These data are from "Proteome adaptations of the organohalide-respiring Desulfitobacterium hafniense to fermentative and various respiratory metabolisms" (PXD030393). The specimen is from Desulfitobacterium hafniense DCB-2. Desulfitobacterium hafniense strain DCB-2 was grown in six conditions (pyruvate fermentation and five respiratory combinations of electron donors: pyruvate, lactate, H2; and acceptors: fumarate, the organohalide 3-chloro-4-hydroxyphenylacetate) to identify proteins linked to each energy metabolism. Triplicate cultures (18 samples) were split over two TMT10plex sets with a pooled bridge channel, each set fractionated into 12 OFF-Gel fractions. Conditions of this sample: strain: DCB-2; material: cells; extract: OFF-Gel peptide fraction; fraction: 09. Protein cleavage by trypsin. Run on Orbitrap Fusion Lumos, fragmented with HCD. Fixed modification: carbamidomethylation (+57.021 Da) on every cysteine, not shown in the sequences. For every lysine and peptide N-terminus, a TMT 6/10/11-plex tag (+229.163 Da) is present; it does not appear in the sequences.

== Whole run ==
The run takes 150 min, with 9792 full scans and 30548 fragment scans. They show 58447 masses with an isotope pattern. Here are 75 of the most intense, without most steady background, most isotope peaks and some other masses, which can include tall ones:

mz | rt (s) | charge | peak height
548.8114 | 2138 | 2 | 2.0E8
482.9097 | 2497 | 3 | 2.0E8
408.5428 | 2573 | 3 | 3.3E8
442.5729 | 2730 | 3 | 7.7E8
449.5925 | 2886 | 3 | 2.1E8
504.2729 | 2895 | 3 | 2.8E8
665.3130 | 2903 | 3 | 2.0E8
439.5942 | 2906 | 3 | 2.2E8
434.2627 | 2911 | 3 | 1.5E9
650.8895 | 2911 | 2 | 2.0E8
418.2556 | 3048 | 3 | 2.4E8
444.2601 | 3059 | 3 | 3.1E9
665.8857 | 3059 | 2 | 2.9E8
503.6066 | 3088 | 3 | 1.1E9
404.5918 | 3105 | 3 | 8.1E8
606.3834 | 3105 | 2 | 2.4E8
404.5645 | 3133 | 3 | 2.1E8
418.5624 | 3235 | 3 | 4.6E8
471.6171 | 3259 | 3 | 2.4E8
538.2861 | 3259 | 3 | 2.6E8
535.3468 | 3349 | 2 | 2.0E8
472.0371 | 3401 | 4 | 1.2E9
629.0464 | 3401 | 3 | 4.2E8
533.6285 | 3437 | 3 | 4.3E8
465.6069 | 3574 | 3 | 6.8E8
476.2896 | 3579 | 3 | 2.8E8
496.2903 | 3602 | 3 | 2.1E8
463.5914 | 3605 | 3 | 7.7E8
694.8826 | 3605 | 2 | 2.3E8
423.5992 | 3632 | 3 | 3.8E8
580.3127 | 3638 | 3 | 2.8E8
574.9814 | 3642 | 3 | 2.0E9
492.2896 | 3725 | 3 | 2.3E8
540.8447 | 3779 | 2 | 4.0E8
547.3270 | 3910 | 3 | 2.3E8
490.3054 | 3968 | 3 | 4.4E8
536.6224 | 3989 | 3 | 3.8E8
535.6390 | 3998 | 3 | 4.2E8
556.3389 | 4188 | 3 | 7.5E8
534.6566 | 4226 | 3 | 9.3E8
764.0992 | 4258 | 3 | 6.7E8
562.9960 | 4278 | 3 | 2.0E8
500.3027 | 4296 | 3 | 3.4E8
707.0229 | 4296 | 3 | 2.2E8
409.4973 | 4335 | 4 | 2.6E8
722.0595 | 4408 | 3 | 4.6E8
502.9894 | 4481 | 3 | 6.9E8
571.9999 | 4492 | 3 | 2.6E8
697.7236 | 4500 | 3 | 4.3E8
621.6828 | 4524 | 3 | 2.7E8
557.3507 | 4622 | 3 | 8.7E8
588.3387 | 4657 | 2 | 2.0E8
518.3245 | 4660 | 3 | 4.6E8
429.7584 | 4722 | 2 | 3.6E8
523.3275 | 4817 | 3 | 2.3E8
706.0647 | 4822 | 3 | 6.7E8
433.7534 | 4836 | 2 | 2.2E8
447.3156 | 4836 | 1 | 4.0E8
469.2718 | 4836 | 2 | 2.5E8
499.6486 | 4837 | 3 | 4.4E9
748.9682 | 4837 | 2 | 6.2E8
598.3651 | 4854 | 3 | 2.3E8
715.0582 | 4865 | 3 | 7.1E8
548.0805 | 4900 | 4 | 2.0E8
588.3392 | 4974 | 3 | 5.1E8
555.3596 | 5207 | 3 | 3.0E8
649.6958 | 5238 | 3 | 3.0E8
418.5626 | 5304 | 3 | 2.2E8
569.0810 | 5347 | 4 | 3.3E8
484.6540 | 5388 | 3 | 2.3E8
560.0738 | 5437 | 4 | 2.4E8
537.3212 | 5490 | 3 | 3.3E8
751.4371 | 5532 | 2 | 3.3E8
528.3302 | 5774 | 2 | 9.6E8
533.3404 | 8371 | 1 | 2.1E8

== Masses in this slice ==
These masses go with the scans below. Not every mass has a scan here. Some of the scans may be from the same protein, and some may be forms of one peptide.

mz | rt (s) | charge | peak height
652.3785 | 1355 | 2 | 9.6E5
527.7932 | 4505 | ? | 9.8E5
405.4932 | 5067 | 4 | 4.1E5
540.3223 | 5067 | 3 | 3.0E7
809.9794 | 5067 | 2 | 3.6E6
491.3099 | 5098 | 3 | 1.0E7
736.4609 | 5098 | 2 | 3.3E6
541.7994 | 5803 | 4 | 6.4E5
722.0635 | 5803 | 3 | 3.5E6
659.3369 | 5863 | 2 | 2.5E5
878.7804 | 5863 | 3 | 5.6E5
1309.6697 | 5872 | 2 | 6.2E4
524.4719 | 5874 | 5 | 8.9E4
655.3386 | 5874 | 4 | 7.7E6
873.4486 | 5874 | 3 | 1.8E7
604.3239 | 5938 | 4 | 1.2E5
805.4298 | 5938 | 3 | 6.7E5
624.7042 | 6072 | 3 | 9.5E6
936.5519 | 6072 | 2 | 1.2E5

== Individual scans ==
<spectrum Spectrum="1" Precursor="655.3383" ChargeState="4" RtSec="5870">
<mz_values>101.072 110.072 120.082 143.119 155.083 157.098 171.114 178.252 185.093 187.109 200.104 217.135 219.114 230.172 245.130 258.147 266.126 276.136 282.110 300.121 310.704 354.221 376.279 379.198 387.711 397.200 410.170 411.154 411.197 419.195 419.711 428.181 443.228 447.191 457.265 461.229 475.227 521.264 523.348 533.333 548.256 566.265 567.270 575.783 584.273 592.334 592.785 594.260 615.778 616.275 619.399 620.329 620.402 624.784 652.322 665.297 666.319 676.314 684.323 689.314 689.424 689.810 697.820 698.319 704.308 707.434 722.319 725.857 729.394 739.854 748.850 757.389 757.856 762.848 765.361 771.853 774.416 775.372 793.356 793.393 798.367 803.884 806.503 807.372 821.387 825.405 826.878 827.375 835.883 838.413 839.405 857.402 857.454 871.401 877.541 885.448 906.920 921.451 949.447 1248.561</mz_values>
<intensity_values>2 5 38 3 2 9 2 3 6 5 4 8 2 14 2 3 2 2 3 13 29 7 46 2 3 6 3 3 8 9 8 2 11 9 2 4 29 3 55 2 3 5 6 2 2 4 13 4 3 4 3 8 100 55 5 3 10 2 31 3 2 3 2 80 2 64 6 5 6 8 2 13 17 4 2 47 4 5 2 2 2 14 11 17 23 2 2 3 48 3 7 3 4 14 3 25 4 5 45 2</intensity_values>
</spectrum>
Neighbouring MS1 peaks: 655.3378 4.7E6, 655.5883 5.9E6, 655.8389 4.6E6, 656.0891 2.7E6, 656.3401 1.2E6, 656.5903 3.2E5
Candidate: GM(ox)SYHQPSDFFAGAAVSPFK
Estimated confidence: 99%
From: Methylenetetrahydrofolate reductase (Dhaf_0077, B8FY41)
Assigned peaks: 376.279 = y1, 523.348 = y2, 620.402 = y3, 310.704 = y3++, 707.434 = y4, 354.221 = y4++, 806.503 = y5, 877.541 = y6, 521.264 = b3, 684.323 = b4, 821.387 = b5, 411.197 = b5++, 949.447 = b6, 475.227 = b6++, 567.270 = b8++, 1248.561 = b9, 624.784 = b9++, 698.319 = b10++, 771.853 = b11++, 807.372 = b12++, 835.883 = b13++, 871.401 = b14++, 906.920 = b15++, 689.424 = y4-H2O, 457.265 = b3-CH4SO, 620.329 = b4-CH4SO, 666.319 = b4-H2O, 757.389 = b5-CH4SO, 885.448 = b6-CH4SO, 615.778 = b9-H2O++, 616.275 = b9-NH3++, 689.314 = b10-H2O++, 689.810 = b10-NH3++, 762.848 = b11-H2O++, 798.367 = b12-H2O++, 826.878 = b13-H2O++, 827.375 = b13-NH3++, 793.393 = a5, 921.451 = a6, 143.119 = AV-CO internal, 157.098 = PS-CO internal, 171.114 = AV internal, 185.093 = PS internal, 187.109 = VS internal, 200.104 = AGA internal, 217.135 = PF-CO internal, 219.114 = FA internal, 245.130 = PF internal, 258.147 = AVS internal, 266.126 = HQ internal, 276.136 = FAG internal, 282.110 = PSD-H2O internal, 300.121 = PSD internal, 428.181 = QPSD internal, 447.191 = PSDF internal, 594.260 = PSDFF internal, 665.297 = PSDFFA internal, 101.072 = immonium Q, 110.072 = immonium H, 120.082 = immonium F, 230.172 = cleaved tag

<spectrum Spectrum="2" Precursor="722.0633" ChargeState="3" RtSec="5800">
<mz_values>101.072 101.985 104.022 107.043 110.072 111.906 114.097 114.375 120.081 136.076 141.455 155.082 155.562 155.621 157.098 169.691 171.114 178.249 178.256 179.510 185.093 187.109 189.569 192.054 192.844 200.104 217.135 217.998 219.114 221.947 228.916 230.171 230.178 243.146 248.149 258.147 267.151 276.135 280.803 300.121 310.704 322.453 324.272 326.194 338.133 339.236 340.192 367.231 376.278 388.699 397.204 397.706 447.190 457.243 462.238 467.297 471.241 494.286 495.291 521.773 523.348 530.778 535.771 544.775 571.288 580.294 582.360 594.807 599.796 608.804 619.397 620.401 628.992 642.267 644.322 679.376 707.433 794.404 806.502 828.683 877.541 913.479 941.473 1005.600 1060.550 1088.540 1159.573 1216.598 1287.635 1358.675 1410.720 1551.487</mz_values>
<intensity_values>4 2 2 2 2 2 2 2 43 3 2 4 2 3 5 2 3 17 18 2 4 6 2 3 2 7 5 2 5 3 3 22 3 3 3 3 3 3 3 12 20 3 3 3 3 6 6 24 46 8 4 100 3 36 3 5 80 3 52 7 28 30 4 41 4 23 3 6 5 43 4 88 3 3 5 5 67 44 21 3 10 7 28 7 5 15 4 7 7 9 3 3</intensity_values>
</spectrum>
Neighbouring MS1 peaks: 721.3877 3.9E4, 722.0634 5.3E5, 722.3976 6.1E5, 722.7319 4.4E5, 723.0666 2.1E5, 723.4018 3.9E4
Against scan 1, the neutral mass is about 454.16 Da lighter. The peaks in common include that scan's y1, y2, y3, y3++, y4, y5 and y6. Shifted by that mass, divided by the ion's charge: that scan's b5 to 367.231 (b1 here), b6 to 495.291 (b2 here), b6++ to 248.149 (b2++ here), b8++ to 340.192 (b4++ here), b9 to 794.404 (b5 here).
Candidate: HQPSDFFAGAAVSPFK
Estimated confidence: 99%
From: Methylenetetrahydrofolate reductase (Dhaf_0077, B8FY41)
Assigned peaks: 376.278 = y1, 523.348 = y2, 620.401 = y3, 310.704 = y3++, 707.433 = y4, 806.502 = y5, 877.541 = y6, 1005.600 = y8, 367.231 = b1, 495.291 = b2, 248.149 = b2++, 679.376 = b4, 340.192 = b4++, 794.404 = b5, 397.706 = b5++, 941.473 = b6, 471.241 = b6++, 1088.540 = b7, 544.775 = b7++, 1159.573 = b8, 580.294 = b8++, 1216.598 = b9, 608.804 = b9++, 1287.635 = b10, 644.322 = b10++, 1358.675 = b11, 388.699 = b5-H2O++, 462.238 = b6-H2O++, 535.771 = b7-H2O++, 571.288 = b8-H2O++, 599.796 = b9-H2O++, 339.236 = a1, 467.297 = a2, 913.479 = a6, 1060.550 = a7, 157.098 = PS-CO internal, 171.114 = AV internal, 185.093 = PS internal, 187.109 = VS internal, 200.104 = AGA internal, 219.114 = FA internal, 258.147 = AVS internal, 276.135 = FAG internal, 300.121 = PSD internal, 447.190 = PSDF internal, 101.072 = immonium Q, 110.072 = immonium H, 120.081 = immonium F, 230.171 = cleaved tag

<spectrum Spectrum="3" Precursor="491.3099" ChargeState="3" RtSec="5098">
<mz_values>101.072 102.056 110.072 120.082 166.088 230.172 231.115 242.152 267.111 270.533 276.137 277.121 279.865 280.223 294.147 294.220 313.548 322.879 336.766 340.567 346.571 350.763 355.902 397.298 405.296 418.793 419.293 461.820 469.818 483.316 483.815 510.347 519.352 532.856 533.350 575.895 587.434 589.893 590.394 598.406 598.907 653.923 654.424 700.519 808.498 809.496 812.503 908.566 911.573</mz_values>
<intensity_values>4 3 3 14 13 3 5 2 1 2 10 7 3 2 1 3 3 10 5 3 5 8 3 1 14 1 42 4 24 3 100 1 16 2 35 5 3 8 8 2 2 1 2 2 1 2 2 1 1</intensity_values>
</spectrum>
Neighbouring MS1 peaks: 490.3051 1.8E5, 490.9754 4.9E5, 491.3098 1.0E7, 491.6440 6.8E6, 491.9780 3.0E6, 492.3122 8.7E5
Candidate: KIHEVLQF
Estimated confidence: 99%
From: Methylenetetrahydrofolate reductase (Dhaf_0077, B8FY41)
Assigned peaks: 166.088 = y1, 294.147 = y2, 587.434 = b1, 294.220 = b1++, 700.519 = b2, 350.763 = b2++, 419.293 = b3++, 483.815 = b4++, 533.350 = b5++, 589.893 = b6++, 653.923 = b7++, 276.137 = y2-H2O, 277.121 = y2-NH3, 242.152 = LQ internal, 267.111 = HE internal, 101.072 = immonium Q, 102.056 = immonium E, 110.072 = immonium H, 120.082 = immonium F, 230.172 = cleaved tag, 590.394 = b6++ isotope, 654.424 = b7++ isotope

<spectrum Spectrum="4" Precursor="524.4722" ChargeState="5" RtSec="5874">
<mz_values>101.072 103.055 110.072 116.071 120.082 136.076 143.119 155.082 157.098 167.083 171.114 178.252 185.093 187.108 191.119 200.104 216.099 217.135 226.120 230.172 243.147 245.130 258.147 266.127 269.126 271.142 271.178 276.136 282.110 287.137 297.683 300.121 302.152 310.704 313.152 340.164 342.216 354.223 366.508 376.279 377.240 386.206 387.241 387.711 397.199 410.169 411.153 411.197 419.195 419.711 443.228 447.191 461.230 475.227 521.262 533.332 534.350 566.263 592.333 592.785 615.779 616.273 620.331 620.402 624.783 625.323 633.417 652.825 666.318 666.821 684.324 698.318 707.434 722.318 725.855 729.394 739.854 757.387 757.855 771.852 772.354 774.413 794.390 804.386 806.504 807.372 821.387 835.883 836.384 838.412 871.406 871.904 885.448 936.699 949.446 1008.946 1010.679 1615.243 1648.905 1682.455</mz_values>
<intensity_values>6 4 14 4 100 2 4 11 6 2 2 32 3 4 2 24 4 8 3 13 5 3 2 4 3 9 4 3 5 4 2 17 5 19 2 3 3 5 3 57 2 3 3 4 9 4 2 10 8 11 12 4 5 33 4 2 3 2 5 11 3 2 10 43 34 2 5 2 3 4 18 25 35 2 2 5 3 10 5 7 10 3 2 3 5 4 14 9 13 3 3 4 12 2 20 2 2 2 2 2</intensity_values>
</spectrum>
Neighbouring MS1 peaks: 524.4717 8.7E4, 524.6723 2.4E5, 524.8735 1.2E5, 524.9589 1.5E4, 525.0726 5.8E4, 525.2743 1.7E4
Same neutral mass as scan 1, at another charge and at about the same time. Recurring here: that scan's b13++, b14++, y1, y3, y3++, y4, y4++ and y5.
Candidate: GM(ox)SYHQPSDFFAGAAVSPFK
Estimated confidence: 99%
From: Methylenetetrahydrofolate reductase (Dhaf_0077, B8FY41)
Assigned peaks: 376.279 = y1, 620.402 = y3, 310.704 = y3++, 707.434 = y4, 354.223 = y4++, 806.504 = y5, 521.262 = b3, 684.324 = b4, 821.387 = b5, 411.197 = b5++, 949.446 = b6, 475.227 = b6++, 624.783 = b9++, 698.318 = b10++, 771.852 = b11++, 807.372 = b12++, 835.883 = b13++, 871.406 = b14++, 620.331 = b4-CH4SO, 666.318 = b4-H2O, 757.387 = b5-CH4SO, 885.448 = b6-CH4SO, 615.779 = b9-H2O++, 616.273 = b9-NH3++, 143.119 = AV-CO internal, 157.098 = PS-CO internal, 167.083 = PS-H2O internal, 171.114 = AV internal, 185.093 = PS internal, 187.108 = VS internal, 200.104 = AGA internal, 217.135 = PF-CO internal, 226.120 = QP internal, 245.130 = PF internal, 258.147 = AVS internal, 266.127 = HQ internal, 271.142 = AGAA internal, 276.136 = FAG internal, 282.110 = PSD-H2O internal, 300.121 = PSD internal, 313.152 = QPS internal, 447.191 = PSDF internal, 101.072 = immonium Q, 110.072 = immonium H, 120.082 = immonium F, 136.076 = immonium Y, 230.172 = cleaved tag, 772.354 = b11++ isotope, 836.384 = b13++ isotope, 871.904 = b14++ isotope

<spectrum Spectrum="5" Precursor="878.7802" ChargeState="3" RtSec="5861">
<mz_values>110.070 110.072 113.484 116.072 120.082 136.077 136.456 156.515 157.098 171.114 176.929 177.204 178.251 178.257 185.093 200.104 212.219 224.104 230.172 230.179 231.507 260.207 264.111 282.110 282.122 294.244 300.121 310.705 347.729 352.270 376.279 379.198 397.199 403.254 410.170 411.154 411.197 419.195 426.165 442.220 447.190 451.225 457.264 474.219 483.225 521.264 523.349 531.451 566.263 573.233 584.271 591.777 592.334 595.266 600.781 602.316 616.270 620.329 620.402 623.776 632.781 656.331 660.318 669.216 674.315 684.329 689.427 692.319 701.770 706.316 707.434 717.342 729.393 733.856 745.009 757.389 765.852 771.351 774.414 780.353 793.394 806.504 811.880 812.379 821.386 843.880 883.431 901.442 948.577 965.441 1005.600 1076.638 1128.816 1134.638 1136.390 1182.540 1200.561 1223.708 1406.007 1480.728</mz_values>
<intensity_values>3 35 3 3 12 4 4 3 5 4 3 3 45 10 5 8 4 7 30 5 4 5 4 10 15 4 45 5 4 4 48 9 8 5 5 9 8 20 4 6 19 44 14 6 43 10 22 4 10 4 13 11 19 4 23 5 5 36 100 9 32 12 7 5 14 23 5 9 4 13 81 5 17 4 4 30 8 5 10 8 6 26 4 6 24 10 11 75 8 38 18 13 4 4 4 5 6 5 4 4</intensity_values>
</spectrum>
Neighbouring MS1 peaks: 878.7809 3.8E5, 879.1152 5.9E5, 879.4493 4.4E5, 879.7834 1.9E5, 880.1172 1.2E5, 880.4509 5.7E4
Candidate: GM(ox)SYH(ox)QPSDFFAGAAVSPFK
Estimated confidence: 35%
From: Methylenetetrahydrofolate reductase (Dhaf_0077, B8FY41), if the peptide is right
Assigned peaks: 376.279 = y1, 523.349 = y2, 620.402 = y3, 310.705 = y3++, 707.434 = y4, 806.504 = y5, 948.577 = y7, 1005.600 = y8, 1076.638 = y9, 1223.708 = y10, 521.264 = b3, 684.329 = b4, 419.195 = b5++, 965.441 = b6, 483.225 = b6++, 632.781 = b9++, 706.316 = b10++, 843.880 = b13++, 689.427 = y4-H2O, 457.264 = b3-CH4SO, 620.329 = b4-CH4SO, 901.442 = b6-CH4SO, 474.219 = b6-H2O++, 566.263 = b8-H2O++, 1200.561 = b9-CH4SO, 623.776 = b9-H2O++, 656.331 = a4, 157.098 = PS-CO internal, 171.114 = AV internal, 185.093 = PS internal, 200.104 = AGA internal, 282.110 = PSD-H2O internal, 282.122 = H(ox)Q internal, 300.121 = PSD internal, 447.190 = PSDF internal, 110.072 = immonium H, 120.082 = immonium F, 136.077 = immonium Y, 230.172 = cleaved tag

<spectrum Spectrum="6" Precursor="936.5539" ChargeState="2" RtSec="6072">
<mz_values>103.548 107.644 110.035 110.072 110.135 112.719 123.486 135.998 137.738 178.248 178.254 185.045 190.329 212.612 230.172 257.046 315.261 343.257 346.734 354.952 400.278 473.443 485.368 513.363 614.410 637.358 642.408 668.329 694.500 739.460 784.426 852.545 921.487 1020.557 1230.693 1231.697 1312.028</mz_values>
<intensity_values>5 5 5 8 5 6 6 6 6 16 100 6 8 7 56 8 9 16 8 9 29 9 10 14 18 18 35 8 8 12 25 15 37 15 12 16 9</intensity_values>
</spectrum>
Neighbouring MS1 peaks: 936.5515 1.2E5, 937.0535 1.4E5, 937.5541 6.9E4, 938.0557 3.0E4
Candidate: LGIEPLVHFTCK
Estimated confidence: 99%
From: Methylenetetrahydrofolate reductase (Dhaf_0077, B8FY41)
Assigned peaks: 637.358 = y3, 784.426 = y4, 921.487 = y5, 1020.557 = y6, 1230.693 = y8, 343.257 = b1, 400.278 = b2, 513.363 = b3, 642.408 = b4, 739.460 = b5, 852.545 = b6, 315.261 = a1, 485.368 = a3, 614.410 = a4, 110.072 = immonium H, 230.172 = cleaved tag, 1231.697 = y8 isotope

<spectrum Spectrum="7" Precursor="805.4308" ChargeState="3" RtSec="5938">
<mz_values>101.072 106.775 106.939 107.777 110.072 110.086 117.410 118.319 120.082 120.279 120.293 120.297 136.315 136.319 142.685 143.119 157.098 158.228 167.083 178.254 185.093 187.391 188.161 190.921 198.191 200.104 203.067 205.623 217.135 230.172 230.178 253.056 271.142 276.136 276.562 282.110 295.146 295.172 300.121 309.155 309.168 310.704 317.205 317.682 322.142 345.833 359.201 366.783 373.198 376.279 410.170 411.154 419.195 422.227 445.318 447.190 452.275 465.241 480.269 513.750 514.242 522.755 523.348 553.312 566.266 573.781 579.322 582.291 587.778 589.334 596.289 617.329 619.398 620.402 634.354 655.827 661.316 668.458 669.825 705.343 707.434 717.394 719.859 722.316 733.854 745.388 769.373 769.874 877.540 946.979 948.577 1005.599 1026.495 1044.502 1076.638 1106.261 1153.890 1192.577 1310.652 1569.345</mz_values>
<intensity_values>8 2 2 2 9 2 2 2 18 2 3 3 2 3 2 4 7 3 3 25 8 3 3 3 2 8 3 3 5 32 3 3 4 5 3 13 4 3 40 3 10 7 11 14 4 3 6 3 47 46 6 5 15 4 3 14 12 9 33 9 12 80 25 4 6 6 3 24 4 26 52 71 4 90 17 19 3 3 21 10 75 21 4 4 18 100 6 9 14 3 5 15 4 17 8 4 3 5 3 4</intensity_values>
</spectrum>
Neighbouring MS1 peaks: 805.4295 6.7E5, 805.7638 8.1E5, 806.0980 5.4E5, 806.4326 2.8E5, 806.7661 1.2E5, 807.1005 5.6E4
Relative to scan 2, this peptide measures about 250.10 Da heavier. Recurring here: scan 2's y1, y2, y3, y3++, y4, y6 and y8. Shifted by that mass, divided by the ion's charge: scan 2's b1 to 617.329 (b3 here), b2 to 745.388 (b4 here), b2++ to 373.198 (b4++ here), b4++ to 465.241 (b6++ here), b5 to 1044.502 (b7 here).
Candidate: SYHQPSDFFAGAAVSPFK
Estimated confidence: 99%
From: Methylenetetrahydrofolate reductase (Dhaf_0077, B8FY41)
Assigned peaks: 376.279 = y1, 523.348 = y2, 620.402 = y3, 310.704 = y3++, 707.434 = y4, 877.540 = y6, 948.577 = y7, 1005.599 = y8, 1076.638 = y9, 317.205 = b1, 480.269 = b2, 617.329 = b3, 309.168 = b3++, 745.388 = b4, 373.198 = b4++, 465.241 = b6++, 1044.502 = b7, 522.755 = b7++, 596.289 = b8++, 669.825 = b9++, 705.343 = b10++, 733.854 = b11++, 769.373 = b12++, 1026.495 = b7-H2O, 513.750 = b7-H2O++, 514.242 = b7-NH3++, 587.778 = b8-NH3++, 661.316 = b9-NH3++, 452.275 = a2, 589.334 = a3, 717.394 = a4, 157.098 = PS-CO internal, 167.083 = PS-H2O internal, 185.093 = PS internal, 200.104 = AGA internal, 203.067 = SD internal, 271.142 = AGAA internal, 276.136 = FAG internal, 282.110 = PSD-H2O internal, 295.146 = FF internal, 300.121 = PSD internal, 447.190 = PSDF internal, 101.072 = immonium Q, 110.072 = immonium H, 120.082 = immonium F, 230.172 = cleaved tag, 769.874 = b12++ isotope

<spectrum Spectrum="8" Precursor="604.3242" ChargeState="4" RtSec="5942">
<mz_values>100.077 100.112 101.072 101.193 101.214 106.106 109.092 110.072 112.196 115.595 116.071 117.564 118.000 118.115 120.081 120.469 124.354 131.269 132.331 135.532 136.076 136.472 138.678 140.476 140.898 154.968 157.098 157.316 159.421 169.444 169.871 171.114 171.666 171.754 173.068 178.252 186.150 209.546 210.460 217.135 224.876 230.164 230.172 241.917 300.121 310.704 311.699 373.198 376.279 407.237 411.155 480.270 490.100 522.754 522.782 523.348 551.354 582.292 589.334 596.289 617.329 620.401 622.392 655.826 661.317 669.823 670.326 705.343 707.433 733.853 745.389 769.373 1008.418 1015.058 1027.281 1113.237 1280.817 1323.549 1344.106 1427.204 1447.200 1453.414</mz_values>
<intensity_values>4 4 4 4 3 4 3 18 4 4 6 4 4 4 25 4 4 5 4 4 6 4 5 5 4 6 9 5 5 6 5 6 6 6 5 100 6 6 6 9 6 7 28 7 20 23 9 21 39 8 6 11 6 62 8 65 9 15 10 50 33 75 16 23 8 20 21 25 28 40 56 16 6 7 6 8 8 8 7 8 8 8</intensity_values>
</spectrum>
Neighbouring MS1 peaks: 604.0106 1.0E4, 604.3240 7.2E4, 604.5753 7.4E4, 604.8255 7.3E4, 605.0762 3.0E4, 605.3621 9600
Same neutral mass as scan 7, in a different charge state and at about the same time. Recurring here: that scan's b10++, b11++, b12++, y1, y2, y3, y3++ and y4.
Candidate: SYHQPSDFFAGAAVSPFK
Estimated confidence: 99%
From: Methylenetetrahydrofolate reductase (Dhaf_0077, B8FY41)
Assigned peaks: 376.279 = y1, 523.348 = y2, 620.401 = y3, 310.704 = y3++, 707.433 = y4, 480.270 = b2, 617.329 = b3, 745.389 = b4, 373.198 = b4++, 522.754 = b7++, 596.289 = b8++, 669.823 = b9++, 705.343 = b10++, 733.853 = b11++, 769.373 = b12++, 661.317 = b9-NH3++, 589.334 = a3, 171.114 = AV internal, 300.121 = PSD internal, 101.072 = immonium Q, 110.072 = immonium H, 120.081 = immonium F, 136.076 = immonium Y, 230.172 = cleaved tag, 670.326 = b9++ isotope

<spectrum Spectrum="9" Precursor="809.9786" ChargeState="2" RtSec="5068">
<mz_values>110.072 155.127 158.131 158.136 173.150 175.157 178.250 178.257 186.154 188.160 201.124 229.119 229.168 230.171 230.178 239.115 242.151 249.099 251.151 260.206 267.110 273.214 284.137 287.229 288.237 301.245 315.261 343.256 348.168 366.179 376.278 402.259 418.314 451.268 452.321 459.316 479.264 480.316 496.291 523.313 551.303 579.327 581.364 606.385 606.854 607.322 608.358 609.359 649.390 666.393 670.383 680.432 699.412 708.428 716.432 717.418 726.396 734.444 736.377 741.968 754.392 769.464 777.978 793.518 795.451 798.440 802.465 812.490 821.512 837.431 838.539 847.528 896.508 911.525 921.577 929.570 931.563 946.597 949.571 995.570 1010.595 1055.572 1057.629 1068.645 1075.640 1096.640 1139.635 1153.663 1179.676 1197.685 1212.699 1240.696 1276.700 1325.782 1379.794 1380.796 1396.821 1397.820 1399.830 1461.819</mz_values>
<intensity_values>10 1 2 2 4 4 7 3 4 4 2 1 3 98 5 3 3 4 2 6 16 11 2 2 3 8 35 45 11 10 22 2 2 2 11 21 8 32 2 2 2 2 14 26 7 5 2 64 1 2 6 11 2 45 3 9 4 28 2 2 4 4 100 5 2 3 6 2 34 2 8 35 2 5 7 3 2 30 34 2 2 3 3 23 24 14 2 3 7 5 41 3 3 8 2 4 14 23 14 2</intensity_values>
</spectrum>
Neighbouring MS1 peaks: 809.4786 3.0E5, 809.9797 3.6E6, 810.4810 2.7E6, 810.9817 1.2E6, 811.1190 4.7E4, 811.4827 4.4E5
Candidate: IHEVLQFM(ox)K
Estimated confidence: 99%
From: Methylenetetrahydrofolate reductase (Dhaf_0077, B8FY41)
Assigned peaks: 376.278 = y1, 523.313 = y2, 670.383 = y3, 798.440 = y4, 911.525 = y5, 1010.595 = y6, 1139.635 = y7, 1276.700 = y8, 343.256 = b1, 480.316 = b2, 609.359 = b3, 708.428 = b4, 821.512 = b5, 949.571 = b6, 1096.640 = b7, 459.316 = y2-CH4SO, 606.385 = y3-CH4SO, 734.444 = y4-CH4SO, 847.528 = y5-CH4SO, 946.597 = y6-CH4SO, 1075.640 = y7-CH4SO, 1212.699 = y8-CH4SO, 402.259 = b5-H2O++, 931.563 = b6-H2O, 1179.676 = b8-CH4SO, 315.261 = a1, 452.321 = a2, 581.364 = a3, 680.432 = a4, 793.518 = a5, 921.577 = a6, 1068.645 = a7, 777.978 = precursor-CH4SO++, 348.168 = HEV-H2O internal, 366.179 = HEV internal, 479.264 = HEVL internal, 110.072 = immonium H, 230.171 = cleaved tag

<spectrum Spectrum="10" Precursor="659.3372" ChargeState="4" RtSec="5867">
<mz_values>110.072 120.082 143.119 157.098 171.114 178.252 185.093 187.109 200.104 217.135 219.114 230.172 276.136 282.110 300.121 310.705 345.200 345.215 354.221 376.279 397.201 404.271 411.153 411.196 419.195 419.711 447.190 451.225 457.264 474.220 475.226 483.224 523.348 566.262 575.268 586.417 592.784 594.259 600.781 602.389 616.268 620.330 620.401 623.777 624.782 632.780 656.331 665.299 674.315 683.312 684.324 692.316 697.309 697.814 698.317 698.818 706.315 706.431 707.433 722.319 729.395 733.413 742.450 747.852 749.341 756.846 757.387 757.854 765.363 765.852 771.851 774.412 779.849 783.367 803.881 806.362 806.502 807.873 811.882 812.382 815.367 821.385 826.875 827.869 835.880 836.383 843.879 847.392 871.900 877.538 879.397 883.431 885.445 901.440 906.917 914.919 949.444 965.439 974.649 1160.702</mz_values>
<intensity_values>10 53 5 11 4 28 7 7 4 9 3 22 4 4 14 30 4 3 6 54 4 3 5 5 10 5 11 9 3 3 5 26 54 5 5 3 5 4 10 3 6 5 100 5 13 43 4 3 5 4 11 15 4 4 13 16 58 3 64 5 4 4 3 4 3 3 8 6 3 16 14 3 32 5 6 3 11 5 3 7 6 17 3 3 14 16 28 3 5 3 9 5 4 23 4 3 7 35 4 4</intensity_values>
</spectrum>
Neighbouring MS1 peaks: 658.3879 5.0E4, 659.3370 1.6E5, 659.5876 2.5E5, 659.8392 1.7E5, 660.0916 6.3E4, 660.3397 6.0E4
Compared with scan 4, the neutral mass is about 16.00 Da heavier. The peaks in common include scan 4's b6, b6++, y1, y3, y3++, y4, y4++ and y5. Shifted by that mass, divided by the ion's charge: that scan's b9++ to 632.780, b10++ to 706.315, b11++ to 779.849, b12++ to 815.367, b13++ to 843.879.
Candidate: GM(ox)SYHQP(ox)SDFFAGAAVSPFK
Estimated confidence: 65%
From: Methylenetetrahydrofolate reductase (Dhaf_0077, B8FY41), if the peptide is right
Assigned peaks: 376.279 = y1, 523.348 = y2, 620.401 = y3, 310.705 = y3++, 707.433 = y4, 354.221 = y4++, 806.502 = y5, 877.538 = y6, 684.324 = b4, 821.385 = b5, 411.196 = b5++, 949.444 = b6, 475.226 = b6++, 575.268 = b8++, 632.780 = b9++, 706.315 = b10++, 779.849 = b11++, 815.367 = b12++, 843.879 = b13++, 879.397 = b14++, 914.919 = b15++, 602.389 = y3-H2O, 345.215 = y4-H2O++, 457.264 = b3-CH4SO, 620.330 = b4-CH4SO, 757.387 = b5-CH4SO, 885.445 = b6-CH4SO, 566.262 = b8-H2O++, 623.777 = b9-H2O++, 697.309 = b10-H2O++, 806.362 = b12-H2O++, 656.331 = a4, 143.119 = AV-CO internal, 157.098 = SP-CO internal, 171.114 = AV internal, 185.093 = SP internal, 187.109 = VS internal, 200.104 = AGA internal, 219.114 = FA internal, 276.136 = FAG internal, 110.072 = immonium H, 120.082 = immonium F, 230.172 = cleaved tag, 697.814 = b10-H2O++ isotope

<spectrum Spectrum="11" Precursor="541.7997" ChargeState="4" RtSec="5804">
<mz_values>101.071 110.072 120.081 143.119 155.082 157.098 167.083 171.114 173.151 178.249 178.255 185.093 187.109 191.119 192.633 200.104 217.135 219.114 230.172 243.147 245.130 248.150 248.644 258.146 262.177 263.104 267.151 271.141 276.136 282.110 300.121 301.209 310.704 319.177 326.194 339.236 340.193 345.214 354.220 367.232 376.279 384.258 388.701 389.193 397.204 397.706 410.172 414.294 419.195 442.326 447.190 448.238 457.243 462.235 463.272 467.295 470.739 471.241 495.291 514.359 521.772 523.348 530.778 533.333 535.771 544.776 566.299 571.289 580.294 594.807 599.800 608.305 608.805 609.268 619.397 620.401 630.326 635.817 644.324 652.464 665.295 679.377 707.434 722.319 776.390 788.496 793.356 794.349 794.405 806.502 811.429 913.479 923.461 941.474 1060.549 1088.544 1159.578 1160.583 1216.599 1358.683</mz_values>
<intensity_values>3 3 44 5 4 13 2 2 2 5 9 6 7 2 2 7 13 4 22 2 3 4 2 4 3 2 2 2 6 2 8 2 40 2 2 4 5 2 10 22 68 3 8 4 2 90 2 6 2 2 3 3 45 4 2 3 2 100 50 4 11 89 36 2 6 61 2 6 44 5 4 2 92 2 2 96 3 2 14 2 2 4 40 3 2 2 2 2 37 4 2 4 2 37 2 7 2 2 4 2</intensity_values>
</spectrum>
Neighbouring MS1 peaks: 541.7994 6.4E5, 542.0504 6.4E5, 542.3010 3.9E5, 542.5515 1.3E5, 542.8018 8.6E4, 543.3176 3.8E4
Same neutral mass as scan 2, at another charge and at about the same time. The peaks in common include scan 2's b10++, b11, y1, y2, y3, y3++, y4 and y5.
Candidate: HQPSDFFAGAAVSPFK
Estimated confidence: 99%
From: Methylenetetrahydrofolate reductase (Dhaf_0077, B8FY41)
Assigned peaks: 376.279 = y1, 523.348 = y2, 262.177 = y2++, 620.401 = y3, 310.704 = y3++, 707.434 = y4, 354.220 = y4++, 806.502 = y5, 367.232 = b1, 495.291 = b2, 248.150 = b2++, 679.377 = b4, 340.193 = b4++, 794.405 = b5, 397.706 = b5++, 941.474 = b6, 471.241 = b6++, 1088.544 = b7, 544.776 = b7++, 1159.578 = b8, 580.294 = b8++, 1216.599 = b9, 608.805 = b9++, 644.324 = b10++, 1358.683 = b11, 345.214 = y4-H2O++, 788.496 = y5-H2O, 776.390 = b5-H2O, 388.701 = b5-H2O++, 389.193 = b5-NH3++, 923.461 = b6-H2O, 462.235 = b6-H2O++, 535.771 = b7-H2O++, 571.289 = b8-H2O++, 599.800 = b9-H2O++, 635.817 = b10-NH3++, 339.236 = a1, 467.295 = a2, 913.479 = a6, 1060.549 = a7, 143.119 = AV-CO internal, 157.098 = PS-CO internal, 167.083 = PS-H2O internal, 171.114 = AV internal, 185.093 = PS internal, 187.109 = VS internal, 191.119 = FA-CO internal, 200.104 = AGA internal, 217.135 = PF-CO internal, 219.114 = FA internal, 245.130 = PF internal, 258.146 = AVS internal, 263.104 = DF internal, 271.141 = AGAA internal, 276.136 = FAG internal, 282.110 = PSD-H2O internal, 300.121 = PSD internal, 410.172 = DFF internal, 447.190 = PSDF internal, 665.295 = PSDFFA internal, 101.071 = immonium Q, 110.072 = immonium H, 120.081 = immonium F, 230.172 = cleaved tag, 1160.583 = b8 isotope

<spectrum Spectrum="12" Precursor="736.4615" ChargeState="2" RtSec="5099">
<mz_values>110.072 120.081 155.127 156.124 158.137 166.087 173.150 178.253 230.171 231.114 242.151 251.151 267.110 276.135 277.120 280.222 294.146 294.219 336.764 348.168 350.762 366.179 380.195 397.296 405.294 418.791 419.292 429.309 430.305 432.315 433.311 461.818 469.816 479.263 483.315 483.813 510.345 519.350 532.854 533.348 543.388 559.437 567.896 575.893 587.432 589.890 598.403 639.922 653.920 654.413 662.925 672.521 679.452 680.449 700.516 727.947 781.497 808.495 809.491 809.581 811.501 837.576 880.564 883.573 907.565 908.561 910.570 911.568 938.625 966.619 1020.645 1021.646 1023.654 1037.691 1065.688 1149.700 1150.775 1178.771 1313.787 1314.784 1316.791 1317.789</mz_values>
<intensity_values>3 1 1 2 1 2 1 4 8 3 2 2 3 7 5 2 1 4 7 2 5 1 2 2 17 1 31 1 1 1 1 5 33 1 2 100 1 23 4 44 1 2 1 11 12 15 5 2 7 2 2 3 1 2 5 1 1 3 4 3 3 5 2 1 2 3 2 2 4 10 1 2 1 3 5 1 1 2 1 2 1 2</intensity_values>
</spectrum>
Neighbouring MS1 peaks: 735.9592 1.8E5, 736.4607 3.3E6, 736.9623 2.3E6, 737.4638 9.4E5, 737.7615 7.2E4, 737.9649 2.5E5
The same neutral mass as scan 3, at another charge and at about the same time. The peaks in common include scan 3's b1, b2, b4++, b5++, b6++, b7++, y1 and y2.
Candidate: KIHEVLQF
Estimated confidence: 99%
From: Methylenetetrahydrofolate reductase (Dhaf_0077, B8FY41)
Assigned peaks: 166.087 = y1, 294.146 = y2, 587.432 = b1, 700.516 = b2, 837.576 = b3, 966.619 = b4, 483.813 = b4++, 1065.688 = b5, 533.348 = b5++, 1178.771 = b6, 589.890 = b6++, 653.920 = b7++, 276.135 = y2-H2O, 277.120 = y2-NH3, 559.437 = a1, 672.521 = a2, 809.581 = a3, 938.625 = a4, 1037.691 = a5, 1150.775 = a6, 727.947 = precursor-NH3++, 242.151 = LQ internal, 251.151 = IH internal, 267.110 = HE internal, 348.168 = HEV-H2O internal, 366.179 = HEV internal, 380.195 = IHE internal, 479.263 = IHEV internal, 110.072 = immonium H, 120.081 = immonium F, 230.171 = cleaved tag

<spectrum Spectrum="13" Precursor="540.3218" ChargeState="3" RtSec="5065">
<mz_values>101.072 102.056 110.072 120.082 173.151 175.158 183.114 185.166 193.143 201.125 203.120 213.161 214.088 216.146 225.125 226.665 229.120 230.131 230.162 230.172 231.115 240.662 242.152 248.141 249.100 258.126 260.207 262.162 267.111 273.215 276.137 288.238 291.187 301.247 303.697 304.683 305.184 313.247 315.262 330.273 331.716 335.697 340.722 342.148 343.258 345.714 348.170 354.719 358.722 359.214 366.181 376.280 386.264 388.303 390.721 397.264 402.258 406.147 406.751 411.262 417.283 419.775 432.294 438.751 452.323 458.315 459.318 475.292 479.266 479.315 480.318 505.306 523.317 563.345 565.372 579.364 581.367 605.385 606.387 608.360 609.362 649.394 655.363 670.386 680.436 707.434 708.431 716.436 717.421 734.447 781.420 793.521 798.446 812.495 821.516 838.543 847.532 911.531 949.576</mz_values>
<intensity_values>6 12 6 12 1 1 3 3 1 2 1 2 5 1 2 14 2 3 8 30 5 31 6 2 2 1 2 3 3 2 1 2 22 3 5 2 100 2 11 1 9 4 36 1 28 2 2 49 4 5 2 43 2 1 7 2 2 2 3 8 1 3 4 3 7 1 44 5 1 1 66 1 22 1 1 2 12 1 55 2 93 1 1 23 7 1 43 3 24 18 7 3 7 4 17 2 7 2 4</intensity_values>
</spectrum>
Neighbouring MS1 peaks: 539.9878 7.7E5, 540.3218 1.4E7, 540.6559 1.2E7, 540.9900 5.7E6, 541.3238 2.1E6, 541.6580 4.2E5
The same neutral mass as scan 9, at another charge and at about the same time. Recurring here: scan 9's b4, b5, b6, y1, y2, y3, y4 and y5.
Candidate: IHEVLQFM(ox)K
Estimated confidence: 99%
From: Methylenetetrahydrofolate reductase (Dhaf_0077, B8FY41)
Assigned peaks: 376.280 = y1, 523.317 = y2, 262.162 = y2++, 670.386 = y3, 335.697 = y3++, 798.446 = y4, 911.531 = y5, 343.258 = b1, 480.318 = b2, 240.662 = b2++, 609.362 = b3, 305.184 = b3++, 708.431 = b4, 354.719 = b4++, 821.516 = b5, 411.262 = b5++, 949.576 = b6, 475.292 = b6++, 459.318 = y2-CH4SO, 505.306 = y2-H2O, 230.162 = y2-CH4SO++, 606.387 = y3-CH4SO, 303.697 = y3-CH4SO++, 734.447 = y4-CH4SO, 781.420 = y4-NH3, 847.532 = y5-CH4SO, 345.714 = b4-H2O++, 402.258 = b5-H2O++, 315.262 = a1, 452.323 = a2, 581.367 = a3, 680.436 = a4, 793.521 = a5, 185.166 = VL-CO internal, 201.125 = EV-CO internal, 213.161 = VL internal, 229.120 = EV internal, 242.152 = LQ internal, 248.141 = QF-CO internal, 249.100 = HE-H2O internal, 267.111 = HE internal, 276.137 = QF internal, 348.170 = HEV-H2O internal, 366.181 = HEV internal, 479.266 = HEVL internal, 101.072 = immonium Q, 102.056 = immonium E, 110.072 = immonium H, 120.082 = immonium F, 230.172 = cleaved tag

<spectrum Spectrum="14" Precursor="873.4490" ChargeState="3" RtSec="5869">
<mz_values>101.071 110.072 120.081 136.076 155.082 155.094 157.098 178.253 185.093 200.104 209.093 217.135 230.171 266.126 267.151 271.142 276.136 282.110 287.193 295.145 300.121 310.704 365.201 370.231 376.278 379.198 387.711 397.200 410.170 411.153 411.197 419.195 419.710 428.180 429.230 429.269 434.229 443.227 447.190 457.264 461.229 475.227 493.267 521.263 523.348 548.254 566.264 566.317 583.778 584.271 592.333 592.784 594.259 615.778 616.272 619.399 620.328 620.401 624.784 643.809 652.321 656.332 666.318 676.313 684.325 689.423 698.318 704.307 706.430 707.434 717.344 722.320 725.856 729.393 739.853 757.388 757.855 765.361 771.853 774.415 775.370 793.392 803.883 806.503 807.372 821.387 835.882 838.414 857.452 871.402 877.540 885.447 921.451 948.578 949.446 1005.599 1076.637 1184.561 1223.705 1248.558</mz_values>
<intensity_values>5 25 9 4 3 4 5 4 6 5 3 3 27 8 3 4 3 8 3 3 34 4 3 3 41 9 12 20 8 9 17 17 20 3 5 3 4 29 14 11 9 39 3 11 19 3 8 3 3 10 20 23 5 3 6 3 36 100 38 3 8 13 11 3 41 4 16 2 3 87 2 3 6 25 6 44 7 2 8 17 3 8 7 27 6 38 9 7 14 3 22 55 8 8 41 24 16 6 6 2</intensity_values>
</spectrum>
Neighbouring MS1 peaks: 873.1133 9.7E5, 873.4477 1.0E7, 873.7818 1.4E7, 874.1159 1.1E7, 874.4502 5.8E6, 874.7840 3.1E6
Same neutral mass as scan 4, at another charge and at about the same time. The peaks in common include scan 4's b12++, b13++, b14++, y1, y3, y3++, y4 and y5.
Candidate: GM(ox)SYHQPSDFFAGAAVSPFK
Estimated confidence: 99%
From: Methylenetetrahydrofolate reductase (Dhaf_0077, B8FY41)
Assigned peaks: 376.278 = y1, 523.348 = y2, 620.401 = y3, 310.704 = y3++, 707.434 = y4, 806.503 = y5, 877.540 = y6, 948.578 = y7, 1005.599 = y8, 1076.637 = y9, 1223.705 = y10, 287.193 = b1, 434.229 = b2, 521.263 = b3, 684.325 = b4, 821.387 = b5, 411.197 = b5++, 949.446 = b6, 475.227 = b6++, 1248.558 = b9, 624.784 = b9++, 698.318 = b10++, 771.853 = b11++, 807.372 = b12++, 835.882 = b13++, 871.402 = b14++, 689.423 = y4-H2O, 370.231 = b2-CH4SO, 457.264 = b3-CH4SO, 620.328 = b4-CH4SO, 666.318 = b4-H2O, 757.388 = b5-CH4SO, 885.447 = b6-CH4SO, 1184.561 = b9-CH4SO, 615.778 = b9-H2O++, 616.272 = b9-NH3++, 493.267 = a3, 656.332 = a4, 793.392 = a5, 921.451 = a6, 157.098 = PS-CO internal, 185.093 = PS internal, 200.104 = AGA internal, 266.126 = HQ internal, 267.151 = FF-CO internal, 271.142 = AGAA internal, 276.136 = FAG internal, 282.110 = PSD-H2O internal, 295.145 = FF internal, 300.121 = PSD internal, 428.180 = QPSD internal, 447.190 = PSDF internal, 594.259 = PSDFF internal, 101.071 = immonium Q, 110.072 = immonium H, 120.081 = immonium F, 136.076 = immonium Y, 230.171 = cleaved tag

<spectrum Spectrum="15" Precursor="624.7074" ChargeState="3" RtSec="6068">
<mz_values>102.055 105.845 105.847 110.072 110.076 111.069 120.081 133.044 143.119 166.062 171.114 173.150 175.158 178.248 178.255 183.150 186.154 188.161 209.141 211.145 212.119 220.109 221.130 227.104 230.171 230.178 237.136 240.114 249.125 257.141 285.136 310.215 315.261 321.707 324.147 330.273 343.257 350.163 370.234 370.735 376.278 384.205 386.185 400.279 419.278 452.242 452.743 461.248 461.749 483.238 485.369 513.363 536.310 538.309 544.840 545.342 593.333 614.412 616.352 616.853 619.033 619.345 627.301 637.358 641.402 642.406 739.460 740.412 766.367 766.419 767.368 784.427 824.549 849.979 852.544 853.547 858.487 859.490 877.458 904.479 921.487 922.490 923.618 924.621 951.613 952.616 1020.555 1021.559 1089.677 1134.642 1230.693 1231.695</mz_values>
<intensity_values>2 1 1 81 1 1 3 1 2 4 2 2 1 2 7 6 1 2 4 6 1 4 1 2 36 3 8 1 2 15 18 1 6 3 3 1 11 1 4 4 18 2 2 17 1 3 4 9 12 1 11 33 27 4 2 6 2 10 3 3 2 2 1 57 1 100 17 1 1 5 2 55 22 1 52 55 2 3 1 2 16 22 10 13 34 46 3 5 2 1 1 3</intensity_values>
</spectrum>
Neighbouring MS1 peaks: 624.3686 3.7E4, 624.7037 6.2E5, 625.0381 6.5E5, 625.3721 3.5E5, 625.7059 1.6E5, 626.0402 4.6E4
The same neutral mass as scan 6, at another charge and at about the same time. The peaks in common include scan 6's b4, b5, b6, y3, y4, y5, y6 and y8.
Candidate: LGIEPLVHFTCK
Estimated confidence: 90%
From: Methylenetetrahydrofolate reductase (Dhaf_0077, B8FY41)
Assigned peaks: 376.278 = y1, 536.310 = y2, 637.358 = y3, 784.427 = y4, 921.487 = y5, 461.248 = y5++, 1020.555 = y6, 1230.693 = y8, 343.257 = b1, 400.279 = b2, 513.363 = b3, 642.406 = b4, 739.460 = b5, 852.544 = b6, 951.613 = b7, 544.840 = b8++, 619.345 = y3-H2O, 766.419 = y4-H2O, 384.205 = y4-NH3++, 452.242 = y5-H2O++, 315.261 = a1, 485.369 = a3, 614.412 = a4, 824.549 = a6, 923.618 = a7, 619.033 = precursor-NH3+++, 143.119 = GI-CO internal, 171.114 = GI internal, 183.150 = PL-CO internal, 209.141 = VH-CO internal, 211.145 = PL internal, 221.130 = FT-CO internal, 227.104 = EP internal, 237.136 = VH internal, 249.125 = FT internal, 257.141 = HF-CO internal, 285.136 = HF internal, 310.215 = PLV internal, 386.185 = HFT internal, 102.055 = immonium E, 110.072 = immonium H, 120.081 = immonium F, 133.044 = immonium C(cam), 230.171 = cleaved tag, 853.547 = b6 isotope

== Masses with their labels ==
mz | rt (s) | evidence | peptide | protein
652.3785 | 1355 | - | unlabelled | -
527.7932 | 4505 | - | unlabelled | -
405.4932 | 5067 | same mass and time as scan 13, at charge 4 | IHEVLQFM(ox)K | Methylenetetrahydrofolate reductase (B8FY41)
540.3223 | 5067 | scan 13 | IHEVLQFM(ox)K | Methylenetetrahydrofolate reductase (B8FY41)
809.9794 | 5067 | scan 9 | IHEVLQFM(ox)K | Methylenetetrahydrofolate reductase (B8FY41)
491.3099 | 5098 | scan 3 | KIHEVLQF | Methylenetetrahydrofolate reductase (B8FY41)
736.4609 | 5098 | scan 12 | KIHEVLQF | Methylenetetrahydrofolate reductase (B8FY41)
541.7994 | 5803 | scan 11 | HQPSDFFAGAAVSPFK | Methylenetetrahydrofolate reductase (B8FY41)
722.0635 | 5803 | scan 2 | HQPSDFFAGAAVSPFK | Methylenetetrahydrofolate reductase (B8FY41)
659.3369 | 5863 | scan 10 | GM(ox)SYHQP(ox)SDFFAGAAVSPFK (uncertain) | Methylenetetrahydrofolate reductase (B8FY41), if the peptide is right
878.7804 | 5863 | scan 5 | GM(ox)SYH(ox)QPSDFFAGAAVSPFK (only a guess) | Methylenetetrahydrofolate reductase (B8FY41), if the peptide is right
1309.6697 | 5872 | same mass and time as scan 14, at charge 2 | GM(ox)SYHQPSDFFAGAAVSPFK | Methylenetetrahydrofolate reductase (B8FY41)
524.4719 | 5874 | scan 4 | GM(ox)SYHQPSDFFAGAAVSPFK | Methylenetetrahydrofolate reductase (B8FY41)
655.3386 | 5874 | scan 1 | GM(ox)SYHQPSDFFAGAAVSPFK | Methylenetetrahydrofolate reductase (B8FY41)
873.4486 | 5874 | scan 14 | GM(ox)SYHQPSDFFAGAAVSPFK | Methylenetetrahydrofolate reductase (B8FY41)
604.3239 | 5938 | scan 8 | SYHQPSDFFAGAAVSPFK | Methylenetetrahydrofolate reductase (B8FY41)
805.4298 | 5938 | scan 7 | SYHQPSDFFAGAAVSPFK | Methylenetetrahydrofolate reductase (B8FY41)
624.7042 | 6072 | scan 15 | LGIEPLVHFTCK | Methylenetetrahydrofolate reductase (B8FY41)
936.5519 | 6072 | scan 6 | LGIEPLVHFTCK | Methylenetetrahydrofolate reductase (B8FY41)

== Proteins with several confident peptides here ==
- Scans 1, 2, 3, 4, 6, 7, 8, 9, 11, 12, 13, 14 and 15: 6 peptides of Methylenetetrahydrofolate reductase (Dhaf_0077, B8FY41). These scans cover residues 75-86, 153-172 and 206-215 of its 523 residues. Scans 5 and 10 may belong here too.